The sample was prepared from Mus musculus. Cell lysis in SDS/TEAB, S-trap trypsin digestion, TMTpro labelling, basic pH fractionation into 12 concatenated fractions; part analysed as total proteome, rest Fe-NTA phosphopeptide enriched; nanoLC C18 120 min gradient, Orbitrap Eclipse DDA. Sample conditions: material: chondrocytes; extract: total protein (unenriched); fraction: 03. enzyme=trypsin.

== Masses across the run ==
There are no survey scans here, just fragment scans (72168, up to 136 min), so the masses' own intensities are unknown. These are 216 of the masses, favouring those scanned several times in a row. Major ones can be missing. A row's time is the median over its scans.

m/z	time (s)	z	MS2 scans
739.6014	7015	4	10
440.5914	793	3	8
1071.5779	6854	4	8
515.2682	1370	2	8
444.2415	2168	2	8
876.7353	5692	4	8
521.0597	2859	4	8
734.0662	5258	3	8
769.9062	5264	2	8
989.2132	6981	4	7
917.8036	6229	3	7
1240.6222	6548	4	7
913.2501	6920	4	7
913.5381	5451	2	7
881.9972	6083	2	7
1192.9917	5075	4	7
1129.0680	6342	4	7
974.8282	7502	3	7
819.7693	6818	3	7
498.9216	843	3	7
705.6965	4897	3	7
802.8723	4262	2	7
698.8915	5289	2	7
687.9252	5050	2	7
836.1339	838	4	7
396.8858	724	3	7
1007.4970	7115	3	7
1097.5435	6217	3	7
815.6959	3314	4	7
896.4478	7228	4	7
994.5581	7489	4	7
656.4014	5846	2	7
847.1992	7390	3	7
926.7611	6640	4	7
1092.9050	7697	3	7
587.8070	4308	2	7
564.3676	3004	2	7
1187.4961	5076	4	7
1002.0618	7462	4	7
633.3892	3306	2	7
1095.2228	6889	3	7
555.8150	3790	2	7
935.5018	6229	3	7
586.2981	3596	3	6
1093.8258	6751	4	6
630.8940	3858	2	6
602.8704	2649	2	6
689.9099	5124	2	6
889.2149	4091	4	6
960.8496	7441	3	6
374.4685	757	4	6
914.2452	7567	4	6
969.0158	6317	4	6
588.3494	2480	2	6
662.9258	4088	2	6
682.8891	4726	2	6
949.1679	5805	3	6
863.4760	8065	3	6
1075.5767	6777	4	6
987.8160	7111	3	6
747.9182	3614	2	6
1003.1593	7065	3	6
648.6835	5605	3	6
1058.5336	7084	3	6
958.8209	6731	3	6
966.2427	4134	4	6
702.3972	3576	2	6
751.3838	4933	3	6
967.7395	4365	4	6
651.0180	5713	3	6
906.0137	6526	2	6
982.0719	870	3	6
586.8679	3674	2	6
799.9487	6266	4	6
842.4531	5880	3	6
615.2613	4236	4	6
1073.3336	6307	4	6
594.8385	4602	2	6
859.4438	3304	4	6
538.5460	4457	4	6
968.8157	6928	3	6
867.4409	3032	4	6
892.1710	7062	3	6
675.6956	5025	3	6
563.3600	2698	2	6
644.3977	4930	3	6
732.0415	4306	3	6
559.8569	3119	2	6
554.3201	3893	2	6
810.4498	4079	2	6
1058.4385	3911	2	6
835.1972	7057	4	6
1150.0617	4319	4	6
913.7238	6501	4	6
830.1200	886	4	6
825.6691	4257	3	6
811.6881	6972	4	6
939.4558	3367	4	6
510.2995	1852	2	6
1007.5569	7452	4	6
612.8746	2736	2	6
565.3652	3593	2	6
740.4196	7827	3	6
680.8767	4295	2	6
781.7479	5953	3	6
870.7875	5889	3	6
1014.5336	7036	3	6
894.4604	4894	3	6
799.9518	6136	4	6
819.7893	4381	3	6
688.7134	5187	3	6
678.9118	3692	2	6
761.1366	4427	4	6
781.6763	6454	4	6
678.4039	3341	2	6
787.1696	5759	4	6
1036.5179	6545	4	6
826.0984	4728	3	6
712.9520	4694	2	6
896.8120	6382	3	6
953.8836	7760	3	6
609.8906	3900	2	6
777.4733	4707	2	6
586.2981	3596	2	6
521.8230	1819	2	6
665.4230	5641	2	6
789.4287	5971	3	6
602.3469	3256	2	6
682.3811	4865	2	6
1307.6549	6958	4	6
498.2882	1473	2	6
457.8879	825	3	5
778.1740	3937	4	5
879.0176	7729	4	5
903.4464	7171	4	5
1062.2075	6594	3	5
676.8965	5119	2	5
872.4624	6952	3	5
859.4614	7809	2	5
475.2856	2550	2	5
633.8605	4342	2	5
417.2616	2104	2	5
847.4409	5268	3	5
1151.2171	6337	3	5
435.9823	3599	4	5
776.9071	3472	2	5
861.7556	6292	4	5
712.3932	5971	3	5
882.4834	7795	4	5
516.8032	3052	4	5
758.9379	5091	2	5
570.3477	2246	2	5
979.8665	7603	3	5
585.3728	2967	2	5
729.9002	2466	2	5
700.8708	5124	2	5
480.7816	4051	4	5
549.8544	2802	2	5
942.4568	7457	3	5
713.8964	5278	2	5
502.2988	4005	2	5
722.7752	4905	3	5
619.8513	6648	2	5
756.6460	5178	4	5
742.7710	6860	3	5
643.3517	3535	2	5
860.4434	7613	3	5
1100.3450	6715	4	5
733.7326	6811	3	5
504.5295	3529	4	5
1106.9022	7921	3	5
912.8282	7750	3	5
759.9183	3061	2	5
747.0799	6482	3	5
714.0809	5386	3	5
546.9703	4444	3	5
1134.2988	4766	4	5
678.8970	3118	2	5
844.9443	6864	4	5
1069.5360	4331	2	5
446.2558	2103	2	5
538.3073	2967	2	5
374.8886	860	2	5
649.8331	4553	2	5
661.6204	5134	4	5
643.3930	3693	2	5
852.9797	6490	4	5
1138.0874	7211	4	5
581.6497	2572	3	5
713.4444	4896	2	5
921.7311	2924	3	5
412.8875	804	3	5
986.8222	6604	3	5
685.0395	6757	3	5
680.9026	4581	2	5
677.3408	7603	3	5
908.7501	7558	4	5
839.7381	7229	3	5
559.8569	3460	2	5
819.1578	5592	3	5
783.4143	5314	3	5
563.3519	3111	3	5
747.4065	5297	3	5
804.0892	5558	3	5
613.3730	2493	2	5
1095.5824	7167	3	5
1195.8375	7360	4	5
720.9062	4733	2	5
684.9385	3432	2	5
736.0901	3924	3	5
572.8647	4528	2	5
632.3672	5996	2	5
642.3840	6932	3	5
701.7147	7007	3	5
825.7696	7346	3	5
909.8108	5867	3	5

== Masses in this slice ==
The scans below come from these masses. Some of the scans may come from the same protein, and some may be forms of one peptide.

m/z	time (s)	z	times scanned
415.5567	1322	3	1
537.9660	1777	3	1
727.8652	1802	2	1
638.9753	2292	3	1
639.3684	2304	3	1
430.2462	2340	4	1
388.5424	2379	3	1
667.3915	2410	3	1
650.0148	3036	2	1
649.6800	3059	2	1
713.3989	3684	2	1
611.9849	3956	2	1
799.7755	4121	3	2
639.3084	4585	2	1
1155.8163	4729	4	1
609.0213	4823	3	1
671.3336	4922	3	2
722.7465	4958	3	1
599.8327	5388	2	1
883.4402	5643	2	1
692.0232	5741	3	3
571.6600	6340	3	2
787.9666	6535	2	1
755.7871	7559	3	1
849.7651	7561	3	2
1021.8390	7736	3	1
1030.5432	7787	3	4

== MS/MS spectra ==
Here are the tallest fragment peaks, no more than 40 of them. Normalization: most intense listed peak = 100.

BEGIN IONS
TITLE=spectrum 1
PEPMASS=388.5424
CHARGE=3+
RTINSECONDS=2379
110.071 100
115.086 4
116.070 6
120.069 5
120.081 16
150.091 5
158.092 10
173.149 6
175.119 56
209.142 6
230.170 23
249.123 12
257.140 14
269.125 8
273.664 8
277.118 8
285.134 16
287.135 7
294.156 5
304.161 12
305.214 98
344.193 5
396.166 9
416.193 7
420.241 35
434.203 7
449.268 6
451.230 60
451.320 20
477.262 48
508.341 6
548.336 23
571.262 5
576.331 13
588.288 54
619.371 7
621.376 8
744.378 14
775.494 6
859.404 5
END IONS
Shortlist:
* [+304.2071]-DGVHFER 99%
Protein: Phosphoethanolamine/phosphocholine phosphatase (Phospho1, Q8R2H9)
Fragment assignments:
175.119	y1+
304.161	y2+
451.230	y3+
588.288	y4+
744.378	y6+
420.241	b1+
477.262	b2+
576.331	b3+
158.092	y1-NH3+
287.135	y2-NH3+
434.203	y3-NH3+
571.262	y4-NH3+
449.268	a2+
548.336	a3+
249.123	int(FE-CO)
257.140	int(HF-CO)
277.118	int(FE)
285.134	int(HF)
294.156	int(GVH)
110.071	Imm-H
120.081	Imm-F
305.214	whole tag

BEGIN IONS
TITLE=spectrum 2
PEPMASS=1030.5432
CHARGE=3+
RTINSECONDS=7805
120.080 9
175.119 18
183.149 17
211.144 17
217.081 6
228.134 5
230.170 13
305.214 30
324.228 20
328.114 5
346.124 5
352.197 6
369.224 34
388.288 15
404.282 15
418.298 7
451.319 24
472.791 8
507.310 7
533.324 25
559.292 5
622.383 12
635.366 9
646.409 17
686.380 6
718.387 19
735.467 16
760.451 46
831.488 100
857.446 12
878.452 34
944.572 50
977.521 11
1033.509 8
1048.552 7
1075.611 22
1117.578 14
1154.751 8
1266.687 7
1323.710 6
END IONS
Shortlist:
* [+304.2071]-TTQQDVASLLEEFGPIESINMIPPR 90%
Protein: SR-related and CTD-associated factor 4 (Scaf4, Q7TSH6)
Fragment assignments:
175.119	y1+
369.224	y3+
1266.687	y11+
1323.710	y12+
507.310	b2+
635.366	b3+
878.452	b5+
977.521	b6+
1048.552	b7+
352.197	y3-NH3+
1117.578	b8-H2O+
120.080	Imm-F
305.214	whole tag

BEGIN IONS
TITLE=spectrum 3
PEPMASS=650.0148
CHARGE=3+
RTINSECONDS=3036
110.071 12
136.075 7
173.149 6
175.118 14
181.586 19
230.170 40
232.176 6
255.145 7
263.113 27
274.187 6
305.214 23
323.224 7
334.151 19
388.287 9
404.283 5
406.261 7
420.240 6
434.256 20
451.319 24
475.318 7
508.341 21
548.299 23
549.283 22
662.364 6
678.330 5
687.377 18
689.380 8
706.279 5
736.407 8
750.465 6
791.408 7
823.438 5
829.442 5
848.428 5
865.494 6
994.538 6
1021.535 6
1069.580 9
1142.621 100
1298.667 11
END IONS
Shortlist:
* [+304.2071]-ENPPSPPTSPAAPQPR as its M+1 isotope 90%
Protein: Swi5-dependent recombination DNA repair protein 1 homolog (Sfr1, Q8BP27)
Fragment assignments:
175.118	y1+
736.407	y7+
823.438	y8+
1021.535	y10+
434.256	b1+
548.299	b2+
829.442	b5+
255.145	y2-NH3+
406.261	a1+
305.214	whole tag

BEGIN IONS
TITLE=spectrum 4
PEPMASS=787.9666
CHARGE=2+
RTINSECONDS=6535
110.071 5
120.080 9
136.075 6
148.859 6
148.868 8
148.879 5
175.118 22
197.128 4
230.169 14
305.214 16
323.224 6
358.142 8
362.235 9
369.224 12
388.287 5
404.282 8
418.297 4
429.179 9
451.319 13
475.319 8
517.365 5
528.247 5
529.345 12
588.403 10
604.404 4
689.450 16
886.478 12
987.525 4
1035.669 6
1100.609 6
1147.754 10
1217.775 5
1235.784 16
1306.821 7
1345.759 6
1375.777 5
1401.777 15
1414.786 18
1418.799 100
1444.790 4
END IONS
Shortlist:
* [+304.2071]-GLLTPMEAVIAR 99%
Protein: URB2 ribosome biogenesis 2 homolog (S. cerevisiae) (Urb2, E9Q7L1)
Fragment assignments:
175.118	y1+
529.345	y5+
886.478	y8+
987.525	y9+
1100.609	y10+
362.235	b1+
475.319	b2+
588.403	b3+
689.450	b4+
358.142	int(PME)
429.179	int(PMEA)
528.247	int(PMEAV)
305.214	whole tag

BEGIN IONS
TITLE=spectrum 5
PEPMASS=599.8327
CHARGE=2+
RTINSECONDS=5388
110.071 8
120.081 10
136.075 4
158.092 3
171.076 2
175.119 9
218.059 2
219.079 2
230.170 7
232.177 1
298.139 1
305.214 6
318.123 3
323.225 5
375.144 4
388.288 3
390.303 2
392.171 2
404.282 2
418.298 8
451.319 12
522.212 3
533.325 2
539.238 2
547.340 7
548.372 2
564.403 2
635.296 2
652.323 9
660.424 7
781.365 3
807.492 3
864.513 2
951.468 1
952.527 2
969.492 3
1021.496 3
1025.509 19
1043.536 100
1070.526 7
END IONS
Shortlist:
* [+304.2071]-LELFGC[+57.0215]R 99%
Protein: Neuropilin-2 (Nrp2, O35375)
Fragment assignments:
175.119	y1+
392.171	y3+
539.238	y4+
652.323	y5+
781.365	y6+
418.298	b1+
547.340	b2+
660.424	b3+
807.492	b4+
864.513	b5+
158.092	y1-NH3+
318.123	y2-NH3+
375.144	y3-NH3+
522.212	y4-NH3+
635.296	y5-NH3+
390.303	a1+
120.081	Imm-F
305.214	whole tag

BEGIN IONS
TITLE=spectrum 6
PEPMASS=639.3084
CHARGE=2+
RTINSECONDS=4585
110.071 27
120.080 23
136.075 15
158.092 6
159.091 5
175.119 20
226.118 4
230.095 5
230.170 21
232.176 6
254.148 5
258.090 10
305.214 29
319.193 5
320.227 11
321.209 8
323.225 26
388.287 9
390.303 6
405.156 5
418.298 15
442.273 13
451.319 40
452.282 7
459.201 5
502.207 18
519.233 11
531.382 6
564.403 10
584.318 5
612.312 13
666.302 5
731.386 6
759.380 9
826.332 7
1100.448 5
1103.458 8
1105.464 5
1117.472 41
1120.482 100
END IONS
Shortlist:
* [+304.2071]-FC[+57.0215]FPC[+57.0215]SR 95%
Protein: Interferon regulatory factor 2-binding protein 1 (Irf2bp1, Q8R3Y8) (or a close relative)
Fragment assignments:
175.119	y1+
519.233	y4+
666.302	y5+
826.332	y6+
452.282	b1+
612.312	b2+
759.380	b3+
158.092	y1-NH3+
405.156	y3-NH3+
502.207	y4-NH3+
584.318	a2+
731.386	a3+
120.080	Imm-F
305.214	whole tag

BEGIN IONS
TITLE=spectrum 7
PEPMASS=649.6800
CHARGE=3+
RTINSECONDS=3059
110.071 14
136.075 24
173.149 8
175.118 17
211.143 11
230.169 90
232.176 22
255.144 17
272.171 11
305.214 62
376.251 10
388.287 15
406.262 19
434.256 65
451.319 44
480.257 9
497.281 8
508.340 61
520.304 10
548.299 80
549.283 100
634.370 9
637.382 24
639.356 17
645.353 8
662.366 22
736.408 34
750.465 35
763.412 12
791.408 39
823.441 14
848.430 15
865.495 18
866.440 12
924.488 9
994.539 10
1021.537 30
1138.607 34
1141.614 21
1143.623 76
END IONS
Shortlist:
* [+304.2071]-ENPPSPPTSPAAPQPR 99%
Protein: Swi5-dependent recombination DNA repair protein 1 homolog (Sfr1, Q8BP27)
Fragment assignments:
175.118	y1+
272.171	y2+
497.281	y4+
639.356	y6+
736.408	y7+
823.441	y8+
924.488	y9+
1021.537	y10+
434.256	b1+
548.299	b2+
645.353	b3+
255.144	y2-NH3+
480.257	y4-NH3+
406.262	a1+
520.304	a2+
305.214	whole tag

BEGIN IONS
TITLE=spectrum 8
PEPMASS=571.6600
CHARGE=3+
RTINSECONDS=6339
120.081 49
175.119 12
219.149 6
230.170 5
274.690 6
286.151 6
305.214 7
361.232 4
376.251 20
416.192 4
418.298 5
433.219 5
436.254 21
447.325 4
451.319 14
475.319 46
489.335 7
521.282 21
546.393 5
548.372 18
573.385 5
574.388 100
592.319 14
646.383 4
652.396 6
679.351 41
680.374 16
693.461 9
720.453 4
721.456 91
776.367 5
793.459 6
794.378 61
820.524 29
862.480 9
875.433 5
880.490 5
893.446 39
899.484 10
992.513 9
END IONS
Shortlist:
* [+304.2071]-AVVFVVDSAAFQR 99%
Protein: Signal recognition particle receptor subunit beta (Srprb, P47758)
Fragment assignments:
175.119	y1+
521.282	y4+
592.319	y5+
679.351	y6+
794.378	y7+
893.446	y8+
992.513	y9+
376.251	b1+
475.319	b2+
574.388	b3+
721.456	b4+
820.524	b5+
286.151	y2-NH3+
433.219	y3-NH3+
776.367	y7-H2O+
875.433	y8-H2O+
447.325	a2+
546.393	a3+
693.461	a4+
120.081	Imm-F
305.214	whole tag

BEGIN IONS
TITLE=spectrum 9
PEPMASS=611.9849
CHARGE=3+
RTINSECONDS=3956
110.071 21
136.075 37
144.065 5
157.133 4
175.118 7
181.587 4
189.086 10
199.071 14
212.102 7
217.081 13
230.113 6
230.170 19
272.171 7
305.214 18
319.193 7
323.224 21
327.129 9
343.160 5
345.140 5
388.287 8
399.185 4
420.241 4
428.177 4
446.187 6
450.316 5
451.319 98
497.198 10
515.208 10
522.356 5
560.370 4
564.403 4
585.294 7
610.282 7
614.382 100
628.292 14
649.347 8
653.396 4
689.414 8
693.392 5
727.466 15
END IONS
Shortlist:
* DTQTSITDSSAIYK[+304.2071] 90%
Protein: Signal recognition particle receptor subunit beta (Srprb, P47758)
Fragment assignments:
451.319	y1+
614.382	y2+
727.466	y3+
217.081	b2+
345.140	b3+
446.187	b4+
199.071	b2-H2O+
327.129	b3-H2O+
428.177	b4-H2O+
515.208	b5-H2O+
628.292	b6-H2O+
189.086	a2+
212.102	int(TQ-H2O)
230.113	int(TQ)
136.075	Imm-Y
305.214	whole tag

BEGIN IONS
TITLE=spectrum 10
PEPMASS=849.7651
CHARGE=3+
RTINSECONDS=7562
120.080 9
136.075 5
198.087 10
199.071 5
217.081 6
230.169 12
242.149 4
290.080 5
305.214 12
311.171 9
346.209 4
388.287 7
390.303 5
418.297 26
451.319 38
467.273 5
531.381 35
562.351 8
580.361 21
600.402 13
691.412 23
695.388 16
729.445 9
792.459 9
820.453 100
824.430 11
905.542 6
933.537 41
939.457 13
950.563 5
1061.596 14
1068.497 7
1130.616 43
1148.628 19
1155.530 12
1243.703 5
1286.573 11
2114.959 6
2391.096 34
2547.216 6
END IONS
Shortlist:
* [+304.2071]-LLC[+57.0215]ELQSIMSEDEDEK[+304.2071] 99%
Protein: Swi5-dependent recombination DNA repair protein 1 homolog (Sfr1, Q8BP27)
Fragment assignments:
451.319	y1+
580.361	y2+
695.388	y3+
824.430	y4+
939.457	y5+
1068.497	y6+
1155.530	y7+
1286.573	y8+
418.297	b1+
531.381	b2+
691.412	b3+
820.453	b4+
933.537	b5+
1061.596	b6+
1148.628	b7+
562.351	y2-H2O+
1130.616	b7-H2O+
1243.703	b8-H2O+
390.303	a1+
792.459	a4+
905.542	a5+
199.071	int(SE-H2O)
217.081	int(SE)
242.149	int(LQ)
290.080	int(C[+57.0215]E)
305.214	whole tag

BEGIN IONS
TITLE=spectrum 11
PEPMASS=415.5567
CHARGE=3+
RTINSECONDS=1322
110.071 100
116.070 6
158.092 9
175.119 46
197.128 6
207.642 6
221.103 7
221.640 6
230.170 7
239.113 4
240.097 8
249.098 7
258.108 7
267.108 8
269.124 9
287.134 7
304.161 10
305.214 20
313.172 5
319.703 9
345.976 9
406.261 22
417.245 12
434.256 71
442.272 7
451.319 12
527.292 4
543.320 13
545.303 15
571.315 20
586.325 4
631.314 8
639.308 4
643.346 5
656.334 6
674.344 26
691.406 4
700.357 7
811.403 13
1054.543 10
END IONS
Shortlist:
* [+304.2071]-EHEQIER 99%
Protein: Bromodomain-containing protein 7 (Brd7, O88665)
Fragment assignments:
175.119	y1+
304.161	y2+
417.245	y3+
545.303	y4+
674.344	y5+
811.403	y6+
434.256	b1+
571.315	b2+
700.357	b3+
158.092	y1-NH3+
287.134	y2-NH3+
527.292	y4-H2O+
656.334	y5-H2O+
406.261	a1+
543.320	a2+
239.113	int(HE-CO)
240.097	int(EQ-H2O)
249.098	int(HE-H2O)
258.108	int(EQ)
267.108	int(HE)
110.071	Imm-H
305.214	whole tag

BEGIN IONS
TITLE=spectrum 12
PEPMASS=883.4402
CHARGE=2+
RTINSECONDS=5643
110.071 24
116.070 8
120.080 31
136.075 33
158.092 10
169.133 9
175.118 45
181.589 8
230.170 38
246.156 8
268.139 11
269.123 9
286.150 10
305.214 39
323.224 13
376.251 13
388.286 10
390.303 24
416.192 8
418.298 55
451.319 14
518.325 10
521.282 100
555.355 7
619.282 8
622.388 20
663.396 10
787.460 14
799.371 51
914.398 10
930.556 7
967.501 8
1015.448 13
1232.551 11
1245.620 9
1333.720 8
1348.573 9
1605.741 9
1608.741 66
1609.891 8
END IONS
Shortlist:
* [+304.2071]-LFGETDYDAFQR 99%
Protein: Pre-mRNA-splicing factor 18 (Prpf18, Q8BM39)
Fragment assignments:
175.118	y1+
521.282	y4+
799.371	y6+
914.398	y7+
1015.448	y8+
1348.573	y11+
418.298	b1+
622.388	b3+
967.501	b6+
158.092	y1-NH3+
286.150	y2-NH3+
619.282	y5-NH3+
390.303	a1+
120.080	Imm-F
136.075	Imm-Y
305.214	whole tag

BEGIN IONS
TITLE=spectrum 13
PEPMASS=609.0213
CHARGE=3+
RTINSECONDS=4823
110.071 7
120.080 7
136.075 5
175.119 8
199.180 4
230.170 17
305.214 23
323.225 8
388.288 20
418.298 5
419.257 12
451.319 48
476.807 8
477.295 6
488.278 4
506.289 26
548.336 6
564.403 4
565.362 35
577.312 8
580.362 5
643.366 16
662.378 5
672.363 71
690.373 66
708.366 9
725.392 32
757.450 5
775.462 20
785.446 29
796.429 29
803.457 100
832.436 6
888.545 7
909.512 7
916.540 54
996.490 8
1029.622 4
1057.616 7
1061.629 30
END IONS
Shortlist:
* [+304.2071]-NSPSLLIAC[+57.0215]NK[+304.2071] 99%
Protein: Signal recognition particle receptor subunit beta (Srprb, P47758)
Fragment assignments:
451.319	y1+
565.362	y2+
725.392	y3+
796.429	y4+
909.512	y5+
419.257	b1+
506.289	b2+
690.373	b4+
803.457	b5+
916.540	b6+
1029.622	b7+
548.336	y2-NH3+
708.366	y3-NH3+
488.278	b2-H2O+
672.363	b4-H2O+
785.446	b5-H2O+
662.378	a4+
775.462	a5+
888.545	a6+
305.214	whole tag

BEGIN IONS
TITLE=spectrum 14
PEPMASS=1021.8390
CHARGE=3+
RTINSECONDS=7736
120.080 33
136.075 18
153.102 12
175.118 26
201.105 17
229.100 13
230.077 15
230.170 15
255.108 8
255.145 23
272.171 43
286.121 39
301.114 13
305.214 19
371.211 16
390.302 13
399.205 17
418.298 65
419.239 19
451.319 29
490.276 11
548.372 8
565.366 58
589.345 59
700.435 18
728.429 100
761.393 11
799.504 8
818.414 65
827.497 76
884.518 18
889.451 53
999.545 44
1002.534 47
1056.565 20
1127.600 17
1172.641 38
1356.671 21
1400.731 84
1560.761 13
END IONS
Shortlist:
* [+304.2071]-LFYVGDGANDFC[+57.0215]PMGLLAGGDVAFPR 99%
Protein: Phosphoethanolamine/phosphocholine phosphatase (Phospho1, Q8R2H9)
Fragment assignments:
175.118	y1+
272.171	y2+
419.239	y3+
490.276	y4+
589.345	y5+
761.393	y7+
818.414	y8+
889.451	y9+
1002.534	y10+
1172.641	y12+
1400.731	y14+
1560.761	y15+
418.298	b1+
565.366	b2+
728.429	b3+
827.497	b4+
884.518	b5+
999.545	b6+
1056.565	b7+
1127.600	b8+
1356.671	b10+
255.145	y2-NH3+
390.302	a1+
700.435	a3+
799.504	a4+
201.105	int(PM-CO)
229.100	int(PM)
230.077	int(ND)
286.121	int(PMG)
301.114	int(AND)
399.205	int(PMGL)
120.080	Imm-F
136.075	Imm-Y
305.214	whole tag

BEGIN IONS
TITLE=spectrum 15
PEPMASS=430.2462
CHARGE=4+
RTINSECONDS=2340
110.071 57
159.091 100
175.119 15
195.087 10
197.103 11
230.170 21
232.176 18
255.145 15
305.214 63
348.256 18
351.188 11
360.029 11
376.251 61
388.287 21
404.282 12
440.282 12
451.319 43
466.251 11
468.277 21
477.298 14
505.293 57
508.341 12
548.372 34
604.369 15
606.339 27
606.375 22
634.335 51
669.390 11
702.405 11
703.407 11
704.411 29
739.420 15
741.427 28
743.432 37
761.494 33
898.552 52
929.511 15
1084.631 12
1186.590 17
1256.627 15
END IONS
Shortlist:
* [+304.2071]-AEEWHGRPK[+304.2071] 99%
Protein: Interferon regulatory factor 2-binding protein 1 (Irf2bp1, Q8R3Y8)
Fragment assignments:
451.319	y1+
548.372	y2+
761.494	y4+
898.552	y5+
1084.631	y6+
376.251	b1+
505.293	b2+
634.335	b3+
348.256	a1+
477.298	a2+
606.339	a3+
195.087	int(HG)
351.188	int(HGR)
110.071	Imm-H
159.091	Imm-W
305.214	whole tag

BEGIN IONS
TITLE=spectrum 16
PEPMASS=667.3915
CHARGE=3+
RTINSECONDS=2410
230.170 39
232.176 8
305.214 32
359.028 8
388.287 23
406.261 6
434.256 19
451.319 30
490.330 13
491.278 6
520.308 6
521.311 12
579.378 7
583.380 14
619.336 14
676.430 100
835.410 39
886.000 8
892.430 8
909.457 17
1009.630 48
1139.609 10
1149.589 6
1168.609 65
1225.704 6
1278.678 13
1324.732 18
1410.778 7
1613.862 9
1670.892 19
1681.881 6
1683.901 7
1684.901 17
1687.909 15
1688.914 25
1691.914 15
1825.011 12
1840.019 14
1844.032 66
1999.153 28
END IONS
Shortlist:
* [+304.2071]-EGQTDGK[+304.2071]PQK[+304.2071] 99%
Protein: WASH complex subunit 2 (Washc2, Q6PGL7)
Fragment assignments:
451.319	y1+
579.378	y2+
676.430	y3+
583.380	y5++
434.256	b1+
491.278	b2+
619.336	b3+
835.410	b5+
892.430	b6+
1324.732	b7+
406.261	a1+
305.214	whole tag

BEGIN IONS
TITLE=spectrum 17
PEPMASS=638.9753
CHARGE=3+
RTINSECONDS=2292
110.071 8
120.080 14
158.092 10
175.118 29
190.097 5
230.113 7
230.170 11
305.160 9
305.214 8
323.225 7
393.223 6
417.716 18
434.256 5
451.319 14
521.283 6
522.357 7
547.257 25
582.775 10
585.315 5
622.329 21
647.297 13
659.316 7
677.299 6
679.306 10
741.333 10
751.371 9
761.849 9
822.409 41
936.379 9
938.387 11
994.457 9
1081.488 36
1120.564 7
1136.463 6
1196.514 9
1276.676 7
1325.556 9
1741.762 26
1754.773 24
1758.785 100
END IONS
Shortlist:
* [+304.2071]-EREDSGDAETQAFR 99%
Protein: Bromodomain-containing protein 7 (Brd7, O88665)
Fragment assignments:
175.118	y1+
393.223	y3+
521.283	y4+
622.329	y5+
751.371	y6+
822.409	y7+
994.457	y9+
1081.488	y10+
1196.514	y11+
1325.556	y12+
741.333	y13++
434.256	b1+
417.716	b4++
547.257	b7++
582.775	b8++
647.297	b9++
761.849	b11++
158.092	y1-NH3+
305.160	y2-NH3+
230.113	int(TQ)
120.080	Imm-F
305.214	whole tag

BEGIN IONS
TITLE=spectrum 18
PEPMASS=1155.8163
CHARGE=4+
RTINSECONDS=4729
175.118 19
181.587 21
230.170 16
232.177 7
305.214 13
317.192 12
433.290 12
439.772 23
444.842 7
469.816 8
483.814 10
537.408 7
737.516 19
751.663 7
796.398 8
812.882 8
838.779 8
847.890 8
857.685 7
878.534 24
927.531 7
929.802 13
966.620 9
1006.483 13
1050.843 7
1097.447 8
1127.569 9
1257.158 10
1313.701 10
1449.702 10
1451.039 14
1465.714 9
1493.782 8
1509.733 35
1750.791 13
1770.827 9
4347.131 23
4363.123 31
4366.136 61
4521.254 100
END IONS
Shortlist: unassigned

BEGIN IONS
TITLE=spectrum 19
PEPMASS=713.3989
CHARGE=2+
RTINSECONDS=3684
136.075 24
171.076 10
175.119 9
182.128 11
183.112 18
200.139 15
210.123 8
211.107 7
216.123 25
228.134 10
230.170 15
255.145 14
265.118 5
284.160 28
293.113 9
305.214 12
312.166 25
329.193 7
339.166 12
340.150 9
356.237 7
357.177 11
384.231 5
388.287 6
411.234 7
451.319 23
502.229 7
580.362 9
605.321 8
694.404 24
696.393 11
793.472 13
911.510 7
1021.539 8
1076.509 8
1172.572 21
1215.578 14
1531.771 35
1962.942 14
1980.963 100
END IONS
Shortlist:
* QVEYLVNEK[+304.2071] 99%
Protein: Aspartate aminotransferase, cytoplasmic (Got1, P05201)
Fragment assignments:
451.319	y1+
580.362	y2+
694.404	y3+
793.472	y4+
228.134	b2+
357.177	b3+
210.123	b2-H2O+
211.107	b2-NH3+
339.166	b3-H2O+
340.150	b3-NH3+
502.229	b4-H2O+
200.139	a2+
136.075	Imm-Y
305.214	whole tag

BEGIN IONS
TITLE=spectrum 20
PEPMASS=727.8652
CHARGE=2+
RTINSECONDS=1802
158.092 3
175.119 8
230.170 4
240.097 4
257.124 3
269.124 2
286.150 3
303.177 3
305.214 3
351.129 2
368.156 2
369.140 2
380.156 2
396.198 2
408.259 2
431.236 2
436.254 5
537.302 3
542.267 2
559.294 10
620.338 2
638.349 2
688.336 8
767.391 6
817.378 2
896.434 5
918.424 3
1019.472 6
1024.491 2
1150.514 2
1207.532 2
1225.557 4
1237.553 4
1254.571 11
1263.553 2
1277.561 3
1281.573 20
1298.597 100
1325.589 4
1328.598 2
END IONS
Shortlist:
* [+304.2071]-MTTEEQQQR 99%
Protein: Interferon regulatory factor 2-binding protein 1 (Irf2bp1, Q8R3Y8)
Fragment assignments:
175.119	y1+
303.177	y2+
431.236	y3+
559.294	y4+
688.336	y5+
817.378	y6+
918.424	y7+
1019.472	y8+
436.254	b1+
537.302	b2+
638.349	b3+
767.391	b4+
896.434	b5+
1024.491	b6+
158.092	y1-NH3+
286.150	y2-NH3+
542.267	y4-NH3+
620.338	b3-H2O+
408.259	a1+
305.214	whole tag

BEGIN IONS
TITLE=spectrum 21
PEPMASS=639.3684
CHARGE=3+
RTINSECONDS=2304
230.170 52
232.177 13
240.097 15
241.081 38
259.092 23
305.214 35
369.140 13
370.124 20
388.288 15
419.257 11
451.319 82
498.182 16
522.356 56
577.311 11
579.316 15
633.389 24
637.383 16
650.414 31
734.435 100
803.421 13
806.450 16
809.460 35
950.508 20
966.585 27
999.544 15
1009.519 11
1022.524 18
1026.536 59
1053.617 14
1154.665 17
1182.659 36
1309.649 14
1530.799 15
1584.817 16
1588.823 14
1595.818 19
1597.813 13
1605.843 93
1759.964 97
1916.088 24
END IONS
Shortlist:
* [+304.2071]-NK[+304.2071]DSEPGEK[+304.2071] 99%
Protein: Swi5-dependent recombination DNA repair protein 1 homolog (Sfr1, Q8BP27)
Fragment assignments:
451.319	y1+
637.383	y3+
734.435	y4+
950.508	y6+
419.257	b1+
966.585	b3+
1053.617	b4+
1182.659	b5+
1154.665	a5+
1916.088	p+
305.214	whole tag

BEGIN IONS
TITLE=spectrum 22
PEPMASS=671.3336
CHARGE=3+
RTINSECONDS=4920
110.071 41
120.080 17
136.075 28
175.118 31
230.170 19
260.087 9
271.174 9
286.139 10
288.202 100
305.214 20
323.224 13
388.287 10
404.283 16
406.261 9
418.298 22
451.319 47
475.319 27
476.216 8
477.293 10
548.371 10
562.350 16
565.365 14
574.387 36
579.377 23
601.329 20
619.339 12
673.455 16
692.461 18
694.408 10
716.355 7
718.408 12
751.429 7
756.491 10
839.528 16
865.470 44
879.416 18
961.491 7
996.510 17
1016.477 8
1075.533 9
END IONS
Shortlist:
* [+304.2071]-LFEGNMHYDTPDIR 99%
Protein: Neuropilin-2 (Nrp2, O35375)
Fragment assignments:
175.118	y1+
288.202	y2+
601.329	y5+
716.355	y6+
879.416	y7+
1016.477	y8+
418.298	b1+
565.365	b2+
694.408	b3+
751.429	b4+
865.470	b5+
996.510	b6+
271.174	y2-NH3+
110.071	Imm-H
120.080	Imm-F
136.075	Imm-Y
305.214	whole tag
Likely co-fragmented peptide: [+304.2071]-VAVVTYNNEVTTEIR (3+), giving b2+ 475.319, b3+ 574.387, y5+ 619.339, b4+ 673.455, y6+ 718.408, y8+ 961.491, y9+ 1075.533

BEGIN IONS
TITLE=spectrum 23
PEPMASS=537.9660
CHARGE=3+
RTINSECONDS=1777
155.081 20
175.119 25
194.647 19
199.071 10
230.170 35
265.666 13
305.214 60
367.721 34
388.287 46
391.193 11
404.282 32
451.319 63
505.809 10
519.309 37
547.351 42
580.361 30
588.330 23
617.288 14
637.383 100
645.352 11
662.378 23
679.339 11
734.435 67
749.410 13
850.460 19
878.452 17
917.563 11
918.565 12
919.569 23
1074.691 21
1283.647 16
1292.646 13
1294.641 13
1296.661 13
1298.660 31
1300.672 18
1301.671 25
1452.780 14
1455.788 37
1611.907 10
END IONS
Compared with scan 21, this peptide measures about 304.21 Da lighter. The peaks in common include that scan's y1+, y3+ and y4+. Moved by the same mass: scan 21's b3+ to 662.378, b4+ to 749.410, b5+ to 878.452.
Shortlist:
* NK[+304.2071]DSEPGEK[+304.2071] 99%
Protein: Swi5-dependent recombination DNA repair protein 1 homolog (Sfr1, Q8BP27)
Fragment assignments:
451.319	y1+
580.361	y2+
637.383	y3+
734.435	y4+
367.721	y4++
547.351	b2+
662.378	b3+
749.410	b4+
878.452	b5+
265.666	b2-NH3++
645.352	b3-NH3+
850.460	a5+
305.214	whole tag

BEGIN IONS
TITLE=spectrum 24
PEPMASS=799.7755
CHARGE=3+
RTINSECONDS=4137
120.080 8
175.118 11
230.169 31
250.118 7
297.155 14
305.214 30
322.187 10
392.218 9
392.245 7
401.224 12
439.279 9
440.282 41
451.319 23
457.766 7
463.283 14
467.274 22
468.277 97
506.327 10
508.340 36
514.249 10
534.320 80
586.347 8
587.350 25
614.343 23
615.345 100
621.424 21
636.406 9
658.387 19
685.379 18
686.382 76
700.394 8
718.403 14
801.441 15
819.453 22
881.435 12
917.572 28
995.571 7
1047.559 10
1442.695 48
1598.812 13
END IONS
Shortlist:
* [+304.2071]-SAAPSTLDSSSTAPAQLGK[+304.2071] 99%
Protein: Signal recognition particle receptor subunit beta (Srprb, P47758)
Fragment assignments:
451.319	y1+
508.340	y2+
621.424	y3+
917.572	y6+
392.245	b1+
463.283	b2+
534.320	b3+
718.403	b5+
819.453	b6+
1047.559	b8+
700.394	b5-H2O+
801.441	b6-H2O+
506.327	a3+
297.155	int(PAQ)
514.249	int(PSTLD)
305.214	whole tag

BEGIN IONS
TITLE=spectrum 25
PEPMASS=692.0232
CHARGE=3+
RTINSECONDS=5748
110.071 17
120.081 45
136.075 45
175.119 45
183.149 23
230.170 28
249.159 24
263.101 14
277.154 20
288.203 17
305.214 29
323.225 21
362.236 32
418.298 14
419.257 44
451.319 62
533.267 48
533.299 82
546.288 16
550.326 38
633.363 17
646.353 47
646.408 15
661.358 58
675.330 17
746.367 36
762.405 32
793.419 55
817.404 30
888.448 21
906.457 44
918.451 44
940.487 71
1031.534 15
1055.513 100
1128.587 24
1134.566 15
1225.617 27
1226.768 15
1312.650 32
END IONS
Shortlist:
* [+304.2071]-GGNQTSGIDFFITQER 99%
Protein: Nonsense-mediated mRNA decay factor SMG9 (Smg9, Q9DB90)
Fragment assignments:
175.119	y1+
533.267	y4+
646.353	y5+
793.419	y6+
940.487	y7+
1055.513	y8+
1225.617	y10+
1312.650	y11+
362.236	b1+
419.257	b2+
533.299	b3+
661.358	b4+
762.405	b5+
906.457	b7+
1134.566	b9+
888.448	b7-H2O+
633.363	a4+
263.101	int(DF)
120.081	Imm-F
305.214	whole tag

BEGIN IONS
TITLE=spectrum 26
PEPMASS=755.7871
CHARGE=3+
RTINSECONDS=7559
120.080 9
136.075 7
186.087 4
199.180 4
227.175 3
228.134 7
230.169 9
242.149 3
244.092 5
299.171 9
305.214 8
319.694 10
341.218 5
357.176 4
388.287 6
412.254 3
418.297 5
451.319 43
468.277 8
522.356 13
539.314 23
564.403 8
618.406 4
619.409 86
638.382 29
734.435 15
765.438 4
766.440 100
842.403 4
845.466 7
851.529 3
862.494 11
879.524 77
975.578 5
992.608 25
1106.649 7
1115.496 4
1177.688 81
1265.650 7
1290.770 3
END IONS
Shortlist:
* [+304.2071]-YAVQLINALIQDPAK[+304.2071] 99%
Protein: a variant or close relative of Ankyrin repeat domain-containing protein 17 (Ankrd17, Q99NH0)
Fragment assignments:
451.319	y1+
522.356	y2+
619.409	y3+
734.435	y4+
862.494	y5+
975.578	y6+
468.277	b1+
539.314	b2+
638.382	b3+
766.440	b4+
879.524	b5+
992.608	b6+
1106.649	b7+
1177.688	b8+
1290.770	b9+
845.466	y5-NH3+
851.529	a5+
186.087	int(NA)
199.180	int(LI-CO)
227.175	int(LI)
228.134	int(VQ)
242.149	int(QL)
244.092	int(QD)
299.171	int(AVQ)
341.218	int(VQL)
357.176	int(IQD)
412.254	int(AVQL)
136.075	Imm-Y
305.214	whole tag

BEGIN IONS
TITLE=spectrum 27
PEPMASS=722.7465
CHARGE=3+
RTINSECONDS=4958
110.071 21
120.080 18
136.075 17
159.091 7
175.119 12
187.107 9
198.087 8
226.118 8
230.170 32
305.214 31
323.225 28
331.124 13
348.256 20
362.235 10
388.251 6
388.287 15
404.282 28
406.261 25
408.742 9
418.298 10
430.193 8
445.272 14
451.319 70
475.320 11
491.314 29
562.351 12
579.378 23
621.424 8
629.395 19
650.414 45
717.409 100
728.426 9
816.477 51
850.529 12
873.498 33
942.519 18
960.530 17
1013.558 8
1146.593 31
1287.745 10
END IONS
Shortlist:
* [+304.2071]-VSPEVGSADVASIAQK[+304.2071] 99%
Protein: WASH complex subunit 2 (Washc2, Q6PGL7)
Fragment assignments:
451.319	y1+
579.378	y2+
650.414	y3+
850.529	y5+
404.282	b1+
491.314	b2+
717.409	b4+
816.477	b5+
873.498	b6+
960.530	b7+
1146.593	b9+
562.351	y2-NH3+
942.519	b7-H2O+
1013.558	b8-H2O+
331.124	int(GSAD)
305.214	whole tag

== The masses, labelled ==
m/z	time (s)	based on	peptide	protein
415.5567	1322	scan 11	[+304.2071]-EHEQIER	Brd7
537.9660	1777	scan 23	NK[+304.2071]DSEPGEK[+304.2071]	Sfr1
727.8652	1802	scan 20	[+304.2071]-MTTEEQQQR	Irf2bp1
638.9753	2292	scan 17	[+304.2071]-EREDSGDAETQAFR	Brd7
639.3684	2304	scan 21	[+304.2071]-NK[+304.2071]DSEPGEK[+304.2071]	Sfr1
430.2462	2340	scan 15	[+304.2071]-AEEWHGRPK[+304.2071]	Irf2bp1
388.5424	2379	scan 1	[+304.2071]-DGVHFER	Phospho1
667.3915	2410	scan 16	[+304.2071]-EGQTDGK[+304.2071]PQK[+304.2071]	Washc2
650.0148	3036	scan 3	[+304.2071]-ENPPSPPTSPAAPQPR as its M+1 isotope	Sfr1
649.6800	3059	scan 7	[+304.2071]-ENPPSPPTSPAAPQPR	Sfr1
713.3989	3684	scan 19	QVEYLVNEK[+304.2071]	Got1
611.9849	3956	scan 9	DTQTSITDSSAIYK[+304.2071]	Srprb
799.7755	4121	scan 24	[+304.2071]-SAAPSTLDSSSTAPAQLGK[+304.2071]	Srprb
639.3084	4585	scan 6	[+304.2071]-FC[+57.0215]FPC[+57.0215]SR	Irf2bp1 (or a close relative)
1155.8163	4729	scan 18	no label	-
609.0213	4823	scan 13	[+304.2071]-NSPSLLIAC[+57.0215]NK[+304.2071]	Srprb
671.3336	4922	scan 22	[+304.2071]-LFEGNMHYDTPDIR	Nrp2
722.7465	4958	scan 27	[+304.2071]-VSPEVGSADVASIAQK[+304.2071]	Washc2
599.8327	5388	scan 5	[+304.2071]-LELFGC[+57.0215]R	Nrp2
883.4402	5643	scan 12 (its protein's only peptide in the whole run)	[+304.2071]-LFGETDYDAFQR	Prpf18 (rests on one peptide)
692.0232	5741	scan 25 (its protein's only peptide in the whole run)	[+304.2071]-GGNQTSGIDFFITQER	Smg9 (rests on one peptide)
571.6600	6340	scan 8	[+304.2071]-AVVFVVDSAAFQR	Srprb
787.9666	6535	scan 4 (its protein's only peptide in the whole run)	[+304.2071]-GLLTPMEAVIAR	Urb2 (rests on one peptide)
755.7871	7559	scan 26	[+304.2071]-YAVQLINALIQDPAK[+304.2071]	a variant or close relative of Ankrd17
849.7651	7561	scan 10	[+304.2071]-LLC[+57.0215]ELQSIMSEDEDEK[+304.2071]	Sfr1
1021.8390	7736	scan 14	[+304.2071]-LFYVGDGANDFC[+57.0215]PMGLLAGGDVAFPR	Phospho1
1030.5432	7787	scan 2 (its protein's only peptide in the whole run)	[+304.2071]-TTQQDVASLLEEFGPIESINMIPPR	Scaf4 (rests on one peptide)

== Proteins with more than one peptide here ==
- Scans 1 and 14: 2 peptides of Phosphoethanolamine/phosphocholine phosphatase (Phospho1, Q8R2H9). These scans cover residues 191-223 of its 267 residues.
- Scans 3, 7, 10, 21 and 23: 3 peptides of Swi5-dependent recombination DNA repair protein 1 homolog (Sfr1, Q8BP27). These scans cover residues 63-78, 183-191 and 275-290 of its 319 residues.
- Scans 5 and 22: 2 peptides of Neuropilin-2 (Nrp2, O35375). These scans cover residues 422-428 and 548-561 of its 931 residues.
- Scans 6, 15 and 20: 3 peptides of Interferon regulatory factor 2-binding protein 1 (Irf2bp1, Q8R3Y8). These scans cover residues 219-227, 395-403 and 526-532 of its 584 residues. 1 of the peptides could also come from a close relative.
- Scans 8, 9, 13 and 24: 4 peptides of Signal recognition particle receptor subunit beta (Srprb, P47758). These scans cover residues 89-102, 136-148, 169-179 and 207-225 of its 269 residues.
- Scans 11 and 17: 2 peptides of Bromodomain-containing protein 7 (Brd7, O88665). These scans cover residues 275-288 and 314-320 of its 651 residues.
- Scans 16 and 27: 2 peptides of WASH complex subunit 2 (Washc2, Q6PGL7). These scans cover residues 303-312 and 746-761 of its 1334 residues.